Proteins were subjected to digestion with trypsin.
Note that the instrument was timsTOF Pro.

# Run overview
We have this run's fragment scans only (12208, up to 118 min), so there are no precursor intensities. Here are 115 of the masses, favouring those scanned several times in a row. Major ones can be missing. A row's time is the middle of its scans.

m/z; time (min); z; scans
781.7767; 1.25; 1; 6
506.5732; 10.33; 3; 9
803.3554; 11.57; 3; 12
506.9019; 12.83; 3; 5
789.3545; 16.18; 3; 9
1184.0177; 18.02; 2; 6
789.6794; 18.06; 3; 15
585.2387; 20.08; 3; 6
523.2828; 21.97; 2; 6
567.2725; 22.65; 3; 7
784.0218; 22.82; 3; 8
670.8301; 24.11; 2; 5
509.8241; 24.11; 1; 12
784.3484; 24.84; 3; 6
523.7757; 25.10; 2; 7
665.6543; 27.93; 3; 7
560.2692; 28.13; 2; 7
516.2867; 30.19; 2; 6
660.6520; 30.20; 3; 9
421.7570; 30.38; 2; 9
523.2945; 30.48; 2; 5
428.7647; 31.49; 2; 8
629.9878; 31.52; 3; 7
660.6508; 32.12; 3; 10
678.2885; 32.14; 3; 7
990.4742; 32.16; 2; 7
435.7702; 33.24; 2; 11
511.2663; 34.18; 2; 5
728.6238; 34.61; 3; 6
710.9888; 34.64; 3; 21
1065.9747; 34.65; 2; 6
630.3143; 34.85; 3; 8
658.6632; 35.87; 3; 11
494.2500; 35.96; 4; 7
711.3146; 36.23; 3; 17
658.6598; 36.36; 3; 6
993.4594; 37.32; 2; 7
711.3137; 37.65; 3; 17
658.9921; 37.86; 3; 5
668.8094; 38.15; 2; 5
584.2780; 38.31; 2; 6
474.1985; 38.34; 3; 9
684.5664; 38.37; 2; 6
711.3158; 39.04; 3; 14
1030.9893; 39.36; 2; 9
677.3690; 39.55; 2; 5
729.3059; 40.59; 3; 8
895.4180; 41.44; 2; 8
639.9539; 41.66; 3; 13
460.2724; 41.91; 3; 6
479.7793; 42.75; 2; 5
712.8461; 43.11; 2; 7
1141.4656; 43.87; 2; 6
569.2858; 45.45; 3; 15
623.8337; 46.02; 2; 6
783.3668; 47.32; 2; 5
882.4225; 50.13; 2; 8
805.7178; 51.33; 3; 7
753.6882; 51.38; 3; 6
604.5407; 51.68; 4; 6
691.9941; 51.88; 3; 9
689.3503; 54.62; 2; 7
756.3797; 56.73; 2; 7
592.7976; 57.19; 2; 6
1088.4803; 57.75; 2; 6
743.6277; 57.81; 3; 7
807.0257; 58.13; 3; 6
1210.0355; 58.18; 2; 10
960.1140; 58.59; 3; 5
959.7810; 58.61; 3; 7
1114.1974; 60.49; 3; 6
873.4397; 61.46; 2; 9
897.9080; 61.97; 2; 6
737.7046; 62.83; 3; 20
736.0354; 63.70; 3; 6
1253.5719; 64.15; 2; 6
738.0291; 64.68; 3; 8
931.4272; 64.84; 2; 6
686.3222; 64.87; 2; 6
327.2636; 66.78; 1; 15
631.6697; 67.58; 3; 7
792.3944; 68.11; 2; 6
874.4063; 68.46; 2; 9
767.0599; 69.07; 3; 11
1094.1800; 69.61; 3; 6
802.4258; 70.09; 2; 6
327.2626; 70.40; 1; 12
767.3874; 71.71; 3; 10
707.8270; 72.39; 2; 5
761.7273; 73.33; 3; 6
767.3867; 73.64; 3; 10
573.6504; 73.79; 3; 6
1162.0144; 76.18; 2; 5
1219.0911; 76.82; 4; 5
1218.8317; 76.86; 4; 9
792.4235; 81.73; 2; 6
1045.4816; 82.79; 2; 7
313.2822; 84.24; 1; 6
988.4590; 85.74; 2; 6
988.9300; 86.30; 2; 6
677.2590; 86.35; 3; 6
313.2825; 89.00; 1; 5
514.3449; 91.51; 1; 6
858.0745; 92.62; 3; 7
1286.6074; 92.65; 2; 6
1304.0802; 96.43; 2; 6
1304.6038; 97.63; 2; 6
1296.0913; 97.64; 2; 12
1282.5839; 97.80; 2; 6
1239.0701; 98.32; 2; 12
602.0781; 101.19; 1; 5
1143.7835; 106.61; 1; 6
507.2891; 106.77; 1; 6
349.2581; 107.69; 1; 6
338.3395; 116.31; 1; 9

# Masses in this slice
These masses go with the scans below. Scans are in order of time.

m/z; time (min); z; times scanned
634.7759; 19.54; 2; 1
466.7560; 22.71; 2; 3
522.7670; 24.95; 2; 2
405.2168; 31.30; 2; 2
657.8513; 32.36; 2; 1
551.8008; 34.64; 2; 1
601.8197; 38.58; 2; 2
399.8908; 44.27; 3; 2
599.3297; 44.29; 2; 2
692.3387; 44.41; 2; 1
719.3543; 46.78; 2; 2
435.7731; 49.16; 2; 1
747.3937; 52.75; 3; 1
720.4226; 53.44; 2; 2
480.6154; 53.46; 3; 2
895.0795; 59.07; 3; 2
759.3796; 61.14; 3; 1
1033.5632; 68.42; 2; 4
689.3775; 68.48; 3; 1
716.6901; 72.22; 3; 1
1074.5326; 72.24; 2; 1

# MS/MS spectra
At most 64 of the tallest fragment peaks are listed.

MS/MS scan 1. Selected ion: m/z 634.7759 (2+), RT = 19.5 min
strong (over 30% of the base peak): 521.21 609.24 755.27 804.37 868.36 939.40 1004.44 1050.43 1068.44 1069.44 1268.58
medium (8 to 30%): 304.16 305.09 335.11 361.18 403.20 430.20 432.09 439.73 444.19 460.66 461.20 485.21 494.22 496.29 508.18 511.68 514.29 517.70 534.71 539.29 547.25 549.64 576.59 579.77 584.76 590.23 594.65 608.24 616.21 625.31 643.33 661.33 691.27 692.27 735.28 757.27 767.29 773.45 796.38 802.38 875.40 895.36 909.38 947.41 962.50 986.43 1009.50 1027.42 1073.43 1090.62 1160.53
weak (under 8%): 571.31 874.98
Annotation: 304.16 is y2 +ER | 361.18 is y3 +G | 521.21 is y4 +C(cam) | 608.24 is y5 +S | 755.27 is y6 +M(ox) | 868.36 is y7 +L | 939.40 is y8 +A | 1068.44 is y9 +E | 514.29 is b5 | 661.33 is b6 +M(ox) | 590.23 is y5-H2O | 804.37 is y7-CH4SO | 875.40 is y8-CH4SO | 461.20 is y8-H2O²⁺ | 1004.44 is y9-CH4SO | 1050.43 is y9-H2O | 947.41 is b9-H2O | 305.09 is internal-SC(cam)G | 508.18 is internal-LM(ox)SC(cam)
Possible sequences:
1) TVEALM(ox)SC(cam)GER (confident, 99%)

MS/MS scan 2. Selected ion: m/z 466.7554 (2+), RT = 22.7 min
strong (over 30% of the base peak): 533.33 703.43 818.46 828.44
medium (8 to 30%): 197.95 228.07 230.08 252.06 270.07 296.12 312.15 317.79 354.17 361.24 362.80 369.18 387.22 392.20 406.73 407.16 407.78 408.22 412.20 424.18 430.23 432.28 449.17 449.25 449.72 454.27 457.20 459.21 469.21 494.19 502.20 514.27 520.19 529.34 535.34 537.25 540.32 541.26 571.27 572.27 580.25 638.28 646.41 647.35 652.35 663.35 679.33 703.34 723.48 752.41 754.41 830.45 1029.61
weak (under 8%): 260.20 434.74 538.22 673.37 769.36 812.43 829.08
Annotation: 260.20 is y2 +IK | 361.24 is y3 +T | 432.28 is y4 +A | 533.33 is y5 +T | 646.41 is y6 +I | 703.43 is y7 +G | 818.46 is y8 +D | 230.08 is b2 +ND | 572.27 is b6 | 769.36 is b8-NH3 | 387.22 is internal-ITAT
Possible sequences:
1) NDGITATIK (confident, 99%)

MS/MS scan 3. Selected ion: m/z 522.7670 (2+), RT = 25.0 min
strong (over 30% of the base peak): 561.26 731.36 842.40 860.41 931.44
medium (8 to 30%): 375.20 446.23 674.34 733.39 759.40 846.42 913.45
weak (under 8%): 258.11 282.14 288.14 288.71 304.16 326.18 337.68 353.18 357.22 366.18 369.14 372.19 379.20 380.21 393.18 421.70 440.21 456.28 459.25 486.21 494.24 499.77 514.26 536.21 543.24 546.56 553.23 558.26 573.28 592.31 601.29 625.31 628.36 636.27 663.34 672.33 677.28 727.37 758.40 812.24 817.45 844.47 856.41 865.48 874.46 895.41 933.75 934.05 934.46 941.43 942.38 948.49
Annotation: 304.16 is y2 +ER | 375.20 is y3 +A | 446.23 is y4 +A | 561.26 is y5 +D | 674.34 is y6 +L | 337.68 is y6²⁺ | 731.36 is y7 +G | 860.41 is y8 +E | 931.44 is y9 +A | 543.24 is y5-H2O | 842.40 is y8-H2O | 421.70 is y8-H2O²⁺ | 353.18 is b4-H2O | 514.26 is precursor-NH3²⁺
Possible sequences:
1) IAEGLDAAER (confident, 99%)

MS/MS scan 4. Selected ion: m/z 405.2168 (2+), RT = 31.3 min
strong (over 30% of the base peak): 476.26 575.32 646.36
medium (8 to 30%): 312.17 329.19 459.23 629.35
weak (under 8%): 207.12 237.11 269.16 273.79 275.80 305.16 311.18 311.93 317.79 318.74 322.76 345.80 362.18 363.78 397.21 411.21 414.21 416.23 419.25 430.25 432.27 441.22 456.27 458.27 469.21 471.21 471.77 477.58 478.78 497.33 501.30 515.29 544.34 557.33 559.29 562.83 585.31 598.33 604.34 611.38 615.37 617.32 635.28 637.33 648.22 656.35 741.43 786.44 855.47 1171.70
Annotation: 329.19 is y3 +PGR | 476.26 is y4 +F | 575.32 is y5 +V | 646.36 is y6 +A | 312.17 is y3-NH3 | 459.23 is y4-NH3 | 629.35 is y6-NH3 | 617.32 is b6-H2O
Possible sequences:
1) YAVFPGR (confident, 99%)

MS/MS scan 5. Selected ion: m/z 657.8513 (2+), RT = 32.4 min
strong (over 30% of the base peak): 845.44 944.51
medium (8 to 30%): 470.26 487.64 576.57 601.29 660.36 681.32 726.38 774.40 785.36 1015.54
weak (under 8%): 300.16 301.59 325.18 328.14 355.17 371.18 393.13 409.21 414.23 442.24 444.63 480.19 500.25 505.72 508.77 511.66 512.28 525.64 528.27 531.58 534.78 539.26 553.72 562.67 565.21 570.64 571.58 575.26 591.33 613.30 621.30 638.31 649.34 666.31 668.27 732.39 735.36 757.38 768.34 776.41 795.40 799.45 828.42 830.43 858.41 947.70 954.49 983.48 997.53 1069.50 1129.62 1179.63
Annotation: 660.36 is y7 | 774.40 is y8 +N | 845.44 is y9 +A | 944.51 is y10 +V | 1015.54 is y11 +A | 470.26 is b5 | 726.38 is b8 +ANA | 1069.50 is b12 | 757.38 is y8-NH3 | 828.42 is y9-NH3 | 414.23 is y9-H2O²⁺ | 997.53 is y11-H2O | 638.31 is b7-NH3 | 649.34 is precursor-NH3²⁺
Possible sequences:
1) ADLAVANANAASVK (fairly confident, 90%)

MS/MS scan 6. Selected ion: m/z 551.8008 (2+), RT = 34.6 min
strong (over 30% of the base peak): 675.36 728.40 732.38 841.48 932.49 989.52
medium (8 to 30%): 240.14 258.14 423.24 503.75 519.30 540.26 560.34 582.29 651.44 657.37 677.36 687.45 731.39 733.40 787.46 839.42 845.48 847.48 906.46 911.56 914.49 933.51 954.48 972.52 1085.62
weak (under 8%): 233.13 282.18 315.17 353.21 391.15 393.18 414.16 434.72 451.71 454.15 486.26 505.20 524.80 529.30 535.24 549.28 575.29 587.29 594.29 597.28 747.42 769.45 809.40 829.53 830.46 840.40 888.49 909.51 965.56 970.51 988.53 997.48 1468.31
Annotation: 560.34 is y5 | 675.36 is y6 +D | 732.38 is y7 +G | 845.48 is y8 +L | 423.24 is y8²⁺ | 932.49 is y9 +S | 989.52 is y10 +G | 258.14 is b3 +LGS | 914.49 is y9-H2O | 486.26 is y10-H2O²⁺ | 240.14 is b3-H2O | 353.21 is b4-H2O | 839.42 is b9-H2O | 840.40 is b9-NH3
Possible sequences:
1) LGSLGDQVSVK (confident, 99%)

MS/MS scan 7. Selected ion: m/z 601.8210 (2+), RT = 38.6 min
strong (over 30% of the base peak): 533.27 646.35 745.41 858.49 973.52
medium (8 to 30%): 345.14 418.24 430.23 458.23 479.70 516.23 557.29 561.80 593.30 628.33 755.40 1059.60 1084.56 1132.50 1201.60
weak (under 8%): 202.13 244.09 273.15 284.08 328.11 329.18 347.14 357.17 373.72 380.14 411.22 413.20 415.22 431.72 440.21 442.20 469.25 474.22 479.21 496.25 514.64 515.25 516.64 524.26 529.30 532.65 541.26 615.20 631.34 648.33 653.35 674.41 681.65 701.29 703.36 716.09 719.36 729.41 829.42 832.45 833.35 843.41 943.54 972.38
Annotation: 418.24 is y4 | 533.27 is y5 +D | 646.35 is y6 +I | 745.41 is y7 +V | 858.49 is y8 +L | 973.52 is y9 +D | 345.14 is b3 +TQD | 458.23 is b4 +L | 557.29 is b5 +V | 515.25 is y5-H2O | 628.33 is y6-H2O | 1084.56 is y10-NH3 | 328.11 is b3-NH3 | 440.21 is b4-H2O | 653.35 is b6-NH3 | 430.23 is a4 | 529.30 is a5 | 593.30 is precursor-NH3²⁺ | 244.09 is internal-QD
Possible sequences:
1) TQDLVIDGSVR (confident, 99%)

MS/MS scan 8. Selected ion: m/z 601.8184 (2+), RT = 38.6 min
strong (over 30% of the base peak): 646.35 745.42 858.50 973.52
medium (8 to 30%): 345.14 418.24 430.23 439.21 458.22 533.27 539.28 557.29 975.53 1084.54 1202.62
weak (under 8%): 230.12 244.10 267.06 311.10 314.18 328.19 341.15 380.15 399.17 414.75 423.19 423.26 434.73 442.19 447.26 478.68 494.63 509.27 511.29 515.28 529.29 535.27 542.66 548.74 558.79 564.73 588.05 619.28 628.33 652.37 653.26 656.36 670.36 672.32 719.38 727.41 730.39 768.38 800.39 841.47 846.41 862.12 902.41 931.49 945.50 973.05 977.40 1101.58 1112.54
Same precursor as scan 7 and at about the same time. Recurring here: scan 7's b4, b5, y4, y5, y6, y7, y8 and y9.
Annotation: 418.24 is y4 | 533.27 is y5 +D | 646.35 is y6 +I | 745.42 is y7 +V | 858.50 is y8 +L | 973.52 is y9 +D | 1101.58 is y10 +Q | 230.12 is b2 +TQ | 345.14 is b3 +D | 458.22 is b4 +L | 557.29 is b5 +V | 727.41 is y7-H2O | 841.47 is y8-NH3 | 539.28 is b5-H2O | 652.37 is b6-H2O | 768.38 is b7-NH3 | 430.23 is a4 | 529.29 is a5 | 328.19 is internal-DLV
Possible sequences:
1) TQDLVIDGSVR (confident, 99%)

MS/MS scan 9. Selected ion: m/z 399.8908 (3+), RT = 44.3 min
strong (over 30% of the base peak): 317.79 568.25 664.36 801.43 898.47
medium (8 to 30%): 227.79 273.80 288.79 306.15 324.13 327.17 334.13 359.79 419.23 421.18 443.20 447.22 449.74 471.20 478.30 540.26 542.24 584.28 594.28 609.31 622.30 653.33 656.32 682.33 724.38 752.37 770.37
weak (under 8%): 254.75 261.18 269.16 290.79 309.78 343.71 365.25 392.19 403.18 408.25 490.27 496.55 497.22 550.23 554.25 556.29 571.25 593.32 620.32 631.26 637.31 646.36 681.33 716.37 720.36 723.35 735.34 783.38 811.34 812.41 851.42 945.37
Annotation: 478.30 is y4 | 593.32 is y5 +D | 664.36 is y6 +A | 801.43 is y7 +H | 898.47 is y8 +P | 449.74 is y8²⁺ | 720.36 is b7 | 646.36 is y6-H2O | 490.27 is y9-H2O²⁺ | 324.13 is internal-HAD | 447.22 is internal-ADFL | 471.20 is internal-HADF | 568.25 is internal-PHADF | 681.33 is internal-PHADFL
Possible sequences:
1) VTVPHADFLAK (confident, 99%)

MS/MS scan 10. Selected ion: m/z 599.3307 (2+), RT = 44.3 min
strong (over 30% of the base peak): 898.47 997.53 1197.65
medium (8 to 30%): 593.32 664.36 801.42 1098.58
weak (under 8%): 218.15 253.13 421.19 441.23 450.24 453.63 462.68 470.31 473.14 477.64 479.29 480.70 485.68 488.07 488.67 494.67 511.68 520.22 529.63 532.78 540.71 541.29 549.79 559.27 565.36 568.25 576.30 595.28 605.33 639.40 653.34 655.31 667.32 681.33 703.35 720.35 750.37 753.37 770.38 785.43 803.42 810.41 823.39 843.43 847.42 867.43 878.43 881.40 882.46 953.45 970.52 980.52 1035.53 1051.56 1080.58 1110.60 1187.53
The same neutral mass as scan 9, in a different charge state and at about the same time. Shared peaks include scan 9's b7, y5, y6, y7 and y8.
Annotation: 218.15 is y2 +AK | 593.32 is y5 +DFL | 664.36 is y6 +A | 801.42 is y7 +H | 898.47 is y8 +P | 997.53 is y9 +V | 1098.58 is y10 +T | 549.79 is y10²⁺ | 605.33 is b6 | 720.35 is b7 +D | 867.43 is b8 +F | 980.52 is b9 +L | 1051.56 is b10 +A | 576.30 is y5-NH3 | 441.23 is y8-NH3²⁺ | 1080.58 is y10-H2O | 541.29 is y10-NH3²⁺ | 1197.65 is precursor | 568.25 is internal-PHADF | 681.33 is internal-PHADFL
Possible sequences:
1) VTVPHADFLAK (confident, 99%)

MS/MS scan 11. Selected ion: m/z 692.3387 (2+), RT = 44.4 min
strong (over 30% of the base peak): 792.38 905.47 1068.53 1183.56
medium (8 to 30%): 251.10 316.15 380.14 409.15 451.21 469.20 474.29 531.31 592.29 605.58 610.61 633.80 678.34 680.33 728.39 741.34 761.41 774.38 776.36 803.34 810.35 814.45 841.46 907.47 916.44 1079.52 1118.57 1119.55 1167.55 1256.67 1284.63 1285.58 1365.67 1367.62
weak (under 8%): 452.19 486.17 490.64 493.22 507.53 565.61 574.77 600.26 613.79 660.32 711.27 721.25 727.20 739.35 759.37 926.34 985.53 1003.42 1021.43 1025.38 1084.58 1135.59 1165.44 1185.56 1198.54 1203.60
Annotation: 474.29 is y4 | 531.31 is y5 +G | 678.34 is y6 +M(ox) | 792.38 is y7 +N | 905.47 is y8 +I | 1068.53 is y9 +Y | 1183.56 is y10 +D | 1284.63 is y11 +T | 316.15 is b3 +VTD | 592.29 is b5 +YI | 728.39 is y7-CH4SO | 774.38 is y7-H2O | 1119.55 is y10-CH4SO | 633.80 is y11-H2O²⁺ | 380.14 is internal-TDY
Possible sequences:
1) VTDYINM(ox)GDVIK (confident, 99%)

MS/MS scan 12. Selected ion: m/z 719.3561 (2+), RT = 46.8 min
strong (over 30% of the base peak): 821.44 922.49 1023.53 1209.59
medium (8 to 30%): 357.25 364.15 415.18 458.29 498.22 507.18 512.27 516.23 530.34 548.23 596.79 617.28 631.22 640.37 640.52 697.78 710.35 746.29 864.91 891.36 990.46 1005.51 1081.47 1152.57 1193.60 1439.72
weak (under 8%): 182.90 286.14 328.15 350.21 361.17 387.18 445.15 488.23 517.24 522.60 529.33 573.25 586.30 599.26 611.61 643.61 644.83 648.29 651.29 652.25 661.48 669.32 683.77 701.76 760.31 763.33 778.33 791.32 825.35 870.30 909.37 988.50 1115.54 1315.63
Annotation: 357.25 is y3 +PLK | 458.29 is y4 +T | 529.33 is y5 +A | 821.44 is y7 +YE | 922.49 is y8 +T | 1023.53 is y9 +T | 512.27 is y9²⁺ | 1152.57 is y10 +E | 1209.59 is y11 +G | 286.14 is b3 +DIG | 415.18 is b4 +E | 516.23 is b5 +T | 617.28 is b6 +T | 909.37 is b8 +YE | 1081.47 is b10 +AT | 640.37 is y6-H2O | 1005.51 is y9-H2O | 596.79 is y11-NH3²⁺ | 498.22 is b5-H2O | 599.26 is b6-H2O | 891.36 is b8-H2O | 387.18 is a4 | 488.23 is a5 | 710.35 is precursor-H2O²⁺
Possible sequences:
1) DIGETTYEATPLK (confident, 99%)

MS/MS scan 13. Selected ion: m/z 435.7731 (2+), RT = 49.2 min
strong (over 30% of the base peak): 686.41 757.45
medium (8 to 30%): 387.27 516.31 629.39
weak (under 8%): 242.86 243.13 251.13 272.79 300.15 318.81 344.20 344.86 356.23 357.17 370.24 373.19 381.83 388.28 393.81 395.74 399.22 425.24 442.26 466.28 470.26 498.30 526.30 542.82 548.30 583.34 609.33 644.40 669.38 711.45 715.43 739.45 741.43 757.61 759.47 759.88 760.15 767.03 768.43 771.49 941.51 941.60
Annotation: 387.27 is y3 +VIR | 516.31 is y4 +E | 629.39 is y5 +L | 757.45 is y6 +Q | 583.34 is b5 | 370.24 is y3-NH3 | 498.30 is y4-H2O | 470.26 is internal-QLEV
Possible sequences:
1) LQLEVIR (confident, 98%)

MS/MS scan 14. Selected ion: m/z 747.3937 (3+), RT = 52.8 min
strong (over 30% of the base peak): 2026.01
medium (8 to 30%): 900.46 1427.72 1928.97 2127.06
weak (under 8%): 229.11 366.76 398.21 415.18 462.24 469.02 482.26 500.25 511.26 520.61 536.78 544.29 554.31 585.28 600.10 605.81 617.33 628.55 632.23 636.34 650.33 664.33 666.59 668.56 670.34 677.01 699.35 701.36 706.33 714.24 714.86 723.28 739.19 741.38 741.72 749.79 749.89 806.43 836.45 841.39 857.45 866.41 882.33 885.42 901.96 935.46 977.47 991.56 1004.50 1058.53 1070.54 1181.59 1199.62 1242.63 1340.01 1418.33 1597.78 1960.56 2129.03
Annotation: 636.34 is y6 | 836.45 is y8 +TV | 1242.63 is y12 | 650.33 is y13²⁺ +G | 1427.72 is y14 +Q | 749.89 is y15²⁺ +A | 806.43 is y16²⁺ +I | 900.46 is y18²⁺ +ST | 1928.97 is y19 +E | 2026.01 is y20 +P | 2127.06 is y21 +T | 1004.50 is y20-H2O²⁺ | 741.38 is precursor-H2O³⁺ | 741.72 is precursor-NH3³⁺
Possible sequences:
1) LTPESTIAQGTAPHTVGFVEGK (confident, 99%)

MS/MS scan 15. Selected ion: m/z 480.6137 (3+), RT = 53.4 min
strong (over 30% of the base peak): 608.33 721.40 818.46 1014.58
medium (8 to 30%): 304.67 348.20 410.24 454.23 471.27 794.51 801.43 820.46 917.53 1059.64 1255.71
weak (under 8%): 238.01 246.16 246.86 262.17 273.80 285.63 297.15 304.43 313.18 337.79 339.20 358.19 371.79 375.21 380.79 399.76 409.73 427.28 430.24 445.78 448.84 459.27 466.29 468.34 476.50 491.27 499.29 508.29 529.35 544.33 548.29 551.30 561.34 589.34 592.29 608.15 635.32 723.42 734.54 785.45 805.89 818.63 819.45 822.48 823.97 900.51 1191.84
Annotation: 246.16 is y2 +AR | 471.27 is y5 +PGA | 608.33 is y6 +H | 304.67 is y6²⁺ | 721.40 is y7 +L | 818.46 is y8 +P | 409.73 is y8²⁺ | 917.53 is y9 +V | 459.27 is y9²⁺ | 1014.58 is y10 +P | 1255.71 is y13 +AGL | 313.18 is b4 | 454.23 is y5-NH3 | 801.43 is y8-NH3 | 900.51 is y9-NH3 | 499.29 is y10-NH3²⁺ | 339.20 is internal-AGLP | 348.20 is internal-PLH | 544.33 is internal-PVPLH
Possible sequences:
1) AIAGLPVPLHPGAAR (confident, 99%)

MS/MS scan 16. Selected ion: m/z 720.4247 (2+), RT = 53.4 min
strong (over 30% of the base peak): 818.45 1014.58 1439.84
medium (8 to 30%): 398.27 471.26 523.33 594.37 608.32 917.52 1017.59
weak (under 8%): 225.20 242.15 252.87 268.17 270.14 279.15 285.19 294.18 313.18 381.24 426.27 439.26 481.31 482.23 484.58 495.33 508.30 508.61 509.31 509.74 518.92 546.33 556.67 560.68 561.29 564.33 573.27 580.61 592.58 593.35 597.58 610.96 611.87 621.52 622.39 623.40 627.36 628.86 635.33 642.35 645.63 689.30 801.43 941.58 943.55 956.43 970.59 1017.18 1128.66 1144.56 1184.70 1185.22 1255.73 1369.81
Same neutral mass as scan 15, at another charge and at about the same time. Shared peaks include scan 15's b4, y5, y6, y8, y9, y10 and y13.
Annotation: 471.26 is y5 | 608.32 is y6 +H | 818.45 is y8 +PL | 917.52 is y9 +V | 1014.58 is y10 +P | 564.33 is y11²⁺ +L | 1184.70 is y12 +G | 1255.73 is y13 +A | 313.18 is b4 | 426.27 is b5 +L | 523.33 is b6 +P | 622.39 is b7 +V | 801.43 is y8-NH3 | 398.27 is a5 | 1439.84 is precursor | 242.15 is internal-IAG | 294.18 is internal-PVP
Possible sequences:
1) AIAGLPVPLHPGAAR (confident, 99%)

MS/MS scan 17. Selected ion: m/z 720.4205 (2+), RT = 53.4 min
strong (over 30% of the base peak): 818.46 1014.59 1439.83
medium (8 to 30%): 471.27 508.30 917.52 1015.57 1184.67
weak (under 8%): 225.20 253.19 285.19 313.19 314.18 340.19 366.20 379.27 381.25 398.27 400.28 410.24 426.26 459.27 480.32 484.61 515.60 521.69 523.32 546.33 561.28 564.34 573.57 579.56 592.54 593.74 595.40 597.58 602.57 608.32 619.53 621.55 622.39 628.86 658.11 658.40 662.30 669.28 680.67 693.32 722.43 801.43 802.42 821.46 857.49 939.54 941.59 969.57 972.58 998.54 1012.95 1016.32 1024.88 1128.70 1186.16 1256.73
Same neutral mass as scan 15, at another charge and at about the same time. Recurring here: scan 15's b4, y5, y6, y8, y9, y9²⁺ and y10.
Annotation: 471.27 is y5 | 608.32 is y6 +H | 818.46 is y8 +PL | 917.52 is y9 +V | 459.27 is y9²⁺ | 1014.59 is y10 +P | 564.34 is y11²⁺ +L | 313.19 is b4 | 523.32 is b6 +LP | 622.39 is b7 +V | 969.57 is b10 +PLH | 801.43 is y8-NH3 | 285.19 is a4 | 941.59 is a10
Possible sequences:
1) AIAGLPVPLHPGAAR (fairly confident, 90%)

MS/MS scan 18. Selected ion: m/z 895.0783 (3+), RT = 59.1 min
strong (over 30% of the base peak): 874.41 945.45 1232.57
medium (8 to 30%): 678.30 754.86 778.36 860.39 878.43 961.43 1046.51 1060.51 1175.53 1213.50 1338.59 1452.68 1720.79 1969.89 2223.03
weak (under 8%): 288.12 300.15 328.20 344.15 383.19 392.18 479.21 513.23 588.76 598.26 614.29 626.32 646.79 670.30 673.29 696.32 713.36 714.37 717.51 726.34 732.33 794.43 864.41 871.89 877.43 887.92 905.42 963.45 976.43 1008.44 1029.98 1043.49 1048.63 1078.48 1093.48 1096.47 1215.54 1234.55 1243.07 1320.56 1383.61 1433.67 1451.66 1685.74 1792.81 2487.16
Annotation: 479.21 is y4 | 678.30 is y6 +AQ | 874.41 is y8 +PV | 945.45 is y9 +A | 1046.51 is y10 +T | 1232.57 is y12 +GE | 754.86 is y14²⁺ +YL | 614.29 is b7 | 713.36 is b8 +V | 860.39 is b9 +M(ox) | 961.43 is b10 +T | 1060.51 is b11 +V | 1175.53 is b12 +D | 1338.59 is b13 +Y | 1451.66 is b14 +L | 1215.54 is y12-NH3 | 2223.03 is y21-H2O | 696.32 is b8-NH3 | 1043.49 is b11-NH3 | 1433.67 is b14-H2O | 1720.79 is b17-H2O | 1792.81 is b18-NH3 | 392.18 is internal-DYL
Possible sequences:
1) AQGVSGNVM(ox)TVDYLGETAPVAQC(cam)SGR (confident, 99%)

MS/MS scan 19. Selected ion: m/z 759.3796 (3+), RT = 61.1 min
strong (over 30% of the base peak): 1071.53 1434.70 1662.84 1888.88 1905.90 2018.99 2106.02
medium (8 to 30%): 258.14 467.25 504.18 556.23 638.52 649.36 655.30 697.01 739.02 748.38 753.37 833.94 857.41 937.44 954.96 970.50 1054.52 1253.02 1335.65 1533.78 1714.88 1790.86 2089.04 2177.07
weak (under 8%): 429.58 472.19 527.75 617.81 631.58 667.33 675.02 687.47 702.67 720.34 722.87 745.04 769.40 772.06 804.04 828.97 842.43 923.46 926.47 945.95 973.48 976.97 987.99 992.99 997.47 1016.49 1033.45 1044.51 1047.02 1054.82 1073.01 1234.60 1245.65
Annotation: 970.50 is y9 | 1071.53 is y10 +T | 1234.60 is y11 +Y | 617.81 is y11²⁺ | 1335.65 is y12 +T | 1434.70 is y13 +V | 1533.78 is y14 +V | 1662.84 is y15 +E | 1905.90 is y17 +NE | 2018.99 is y18 +L | 2106.02 is y19 +S | 2177.07 is y20 +A | 258.14 is b3 +VAS | 842.43 is b8 | 1054.52 is y10-NH3 | 1888.88 is y17-NH3 | 2089.04 is y19-NH3 | 1044.51 is y19-H2O²⁺ | 467.25 is b5-H2O | 753.37 is precursor-H2O³⁺
Possible sequences:
1) VASLNEEVVTYTNHAITASEK (confident, 99%)

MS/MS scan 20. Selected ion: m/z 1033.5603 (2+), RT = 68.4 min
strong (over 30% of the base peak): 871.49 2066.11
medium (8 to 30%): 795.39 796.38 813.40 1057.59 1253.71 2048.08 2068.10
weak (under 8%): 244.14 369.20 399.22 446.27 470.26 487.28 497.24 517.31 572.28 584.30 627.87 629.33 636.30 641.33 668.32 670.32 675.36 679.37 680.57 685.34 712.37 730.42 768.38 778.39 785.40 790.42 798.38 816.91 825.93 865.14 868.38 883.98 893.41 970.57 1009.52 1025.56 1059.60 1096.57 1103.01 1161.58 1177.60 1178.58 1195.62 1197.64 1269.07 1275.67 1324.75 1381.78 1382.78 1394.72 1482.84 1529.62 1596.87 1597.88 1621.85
Annotation: 446.27 is y4 | 517.31 is y5 +A | 675.36 is y7 +GT | 871.49 is y9 +PV | 970.57 is y10 +V | 1057.59 is y11 +S | 1253.71 is y13 +PV | 1324.75 is y14 +A | 1381.78 is y15 +G | 1482.84 is y16 +T | 1596.87 is y17 +N | 883.98 is y19²⁺ +VA | 399.22 is b4 | 470.26 is b5 +A | 584.30 is b6 +N | 685.34 is b7 +T | 813.40 is b9 +GA | 1009.52 is b11 +PV | 1096.57 is b12 +S | 1195.62 is b13 +V | 790.42 is y17-NH3²⁺ | 825.93 is y18-NH3²⁺ | 668.32 is b7-NH3 | 795.39 is b9-H2O | 796.38 is b9-NH3 | 1177.60 is b13-H2O | 1178.58 is b13-NH3 | 1275.67 is b14-NH3 | 2066.11 is precursor | 1382.78 is y15 iso1 | 1597.88 is y17 iso1
Possible sequences:
1) GLEVANTGAPVSVPVGTATLGR (confident, 99%)

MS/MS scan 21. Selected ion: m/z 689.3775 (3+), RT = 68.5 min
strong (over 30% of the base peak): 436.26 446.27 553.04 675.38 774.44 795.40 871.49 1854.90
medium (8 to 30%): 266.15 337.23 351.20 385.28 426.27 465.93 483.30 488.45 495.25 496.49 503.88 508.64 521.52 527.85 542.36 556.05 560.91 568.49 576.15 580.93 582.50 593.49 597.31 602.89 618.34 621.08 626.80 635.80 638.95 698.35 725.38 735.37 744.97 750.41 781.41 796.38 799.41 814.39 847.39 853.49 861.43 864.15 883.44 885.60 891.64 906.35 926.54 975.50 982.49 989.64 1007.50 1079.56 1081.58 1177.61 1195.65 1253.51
Same neutral mass as scan 20, in a different charge state and at about the same time. The peaks in common include scan 20's b13, y4, y7 and y9.
Annotation: 446.27 is y4 | 618.34 is y6 +TA | 675.38 is y7 +G | 774.44 is y8 +V | 871.49 is y9 +P | 436.26 is y9²⁺ | 1195.65 is b13 | 853.49 is y9-H2O | 795.40 is b9-H2O | 796.38 is b9-NH3 | 1177.61 is b13-H2O
Possible sequences:
1) GLEVANTGAPVSVPVGTATLGR (tentative, 60%)

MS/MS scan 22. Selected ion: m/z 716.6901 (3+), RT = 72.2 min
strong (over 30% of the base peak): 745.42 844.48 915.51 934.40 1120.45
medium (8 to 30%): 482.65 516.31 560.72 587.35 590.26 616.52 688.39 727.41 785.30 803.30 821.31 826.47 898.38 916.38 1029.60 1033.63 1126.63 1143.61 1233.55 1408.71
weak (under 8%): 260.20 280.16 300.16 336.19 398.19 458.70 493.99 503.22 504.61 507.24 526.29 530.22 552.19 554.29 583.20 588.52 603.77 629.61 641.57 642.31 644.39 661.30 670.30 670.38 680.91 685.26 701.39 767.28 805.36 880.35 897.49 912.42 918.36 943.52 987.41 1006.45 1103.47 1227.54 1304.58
Annotation: 260.20 is y2 +IK | 516.31 is y5 +AGQ | 587.35 is y6 +A | 688.39 is y7 +T | 745.42 is y8 +G | 844.48 is y9 +V | 915.51 is y10 +A | 821.31 is b8 | 934.40 is b9 +I | 1120.45 is b11 +AD | 1233.55 is b12 +L | 1304.58 is b13 +A | 670.38 is y7-H2O | 336.19 is y7-NH3²⁺ | 727.41 is y8-H2O | 826.47 is y9-H2O | 1126.63 is y12-NH3 | 803.30 is b8-H2O | 916.38 is b9-H2O | 987.41 is b10-H2O
Possible sequences:
1) SGETEDTTIADLAVGTAAGQIK (fairly confident, 90%)

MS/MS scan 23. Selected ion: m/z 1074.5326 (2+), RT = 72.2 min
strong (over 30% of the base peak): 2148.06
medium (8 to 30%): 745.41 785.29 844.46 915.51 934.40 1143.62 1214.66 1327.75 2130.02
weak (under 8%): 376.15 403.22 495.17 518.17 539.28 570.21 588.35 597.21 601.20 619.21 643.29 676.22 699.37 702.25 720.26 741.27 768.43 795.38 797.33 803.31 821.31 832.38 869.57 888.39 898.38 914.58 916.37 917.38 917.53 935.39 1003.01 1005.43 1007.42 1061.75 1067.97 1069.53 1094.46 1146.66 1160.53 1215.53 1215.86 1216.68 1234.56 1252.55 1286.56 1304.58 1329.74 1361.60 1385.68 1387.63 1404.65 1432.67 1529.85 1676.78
The same neutral mass as scan 22, in a different charge state and at about the same time. Recurring here: scan 22's b8, b9, b13, y8 and y10.
Annotation: 745.41 is y8 | 915.51 is y10 +AV | 1143.62 is y12 +DL | 1214.66 is y13 +A | 1327.75 is y14 +I | 1529.85 is y16 +TT | 619.21 is b6 | 720.26 is b7 +T | 821.31 is b8 +T | 934.40 is b9 +I | 1005.43 is b10 +A | 1304.58 is b13 +DLA | 601.20 is b6-H2O | 702.25 is b7-H2O | 803.31 is b8-H2O | 916.37 is b9-H2O | 1215.53 is b12-H2O | 1286.56 is b13-H2O
Possible sequences:
1) SGETEDTTIADLAVGTAAGQIK (fairly confident, 90%)

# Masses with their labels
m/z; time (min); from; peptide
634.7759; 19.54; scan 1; TVEALM(ox)SC(cam)GER
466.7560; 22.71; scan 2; NDGITATIK
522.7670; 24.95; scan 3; IAEGLDAAER
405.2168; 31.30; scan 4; YAVFPGR
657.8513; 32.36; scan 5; ADLAVANANAASVK
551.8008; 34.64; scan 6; LGSLGDQVSVK
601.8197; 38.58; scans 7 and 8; TQDLVIDGSVR
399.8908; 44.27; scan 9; VTVPHADFLAK
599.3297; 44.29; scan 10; VTVPHADFLAK
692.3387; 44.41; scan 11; VTDYINM(ox)GDVIK
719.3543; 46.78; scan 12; DIGETTYEATPLK
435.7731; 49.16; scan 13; LQLEVIR
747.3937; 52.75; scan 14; LTPESTIAQGTAPHTVGFVEGK
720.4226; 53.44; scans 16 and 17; AIAGLPVPLHPGAAR
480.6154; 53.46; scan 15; AIAGLPVPLHPGAAR
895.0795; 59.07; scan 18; AQGVSGNVM(ox)TVDYLGETAPVAQC(cam)SGR
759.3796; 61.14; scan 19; VASLNEEVVTYTNHAITASEK
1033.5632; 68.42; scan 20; GLEVANTGAPVSVPVGTATLGR
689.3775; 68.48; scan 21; GLEVANTGAPVSVPVGTATLGR (uncertain)
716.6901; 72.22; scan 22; SGETEDTTIADLAVGTAAGQIK
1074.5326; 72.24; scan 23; SGETEDTTIADLAVGTAAGQIK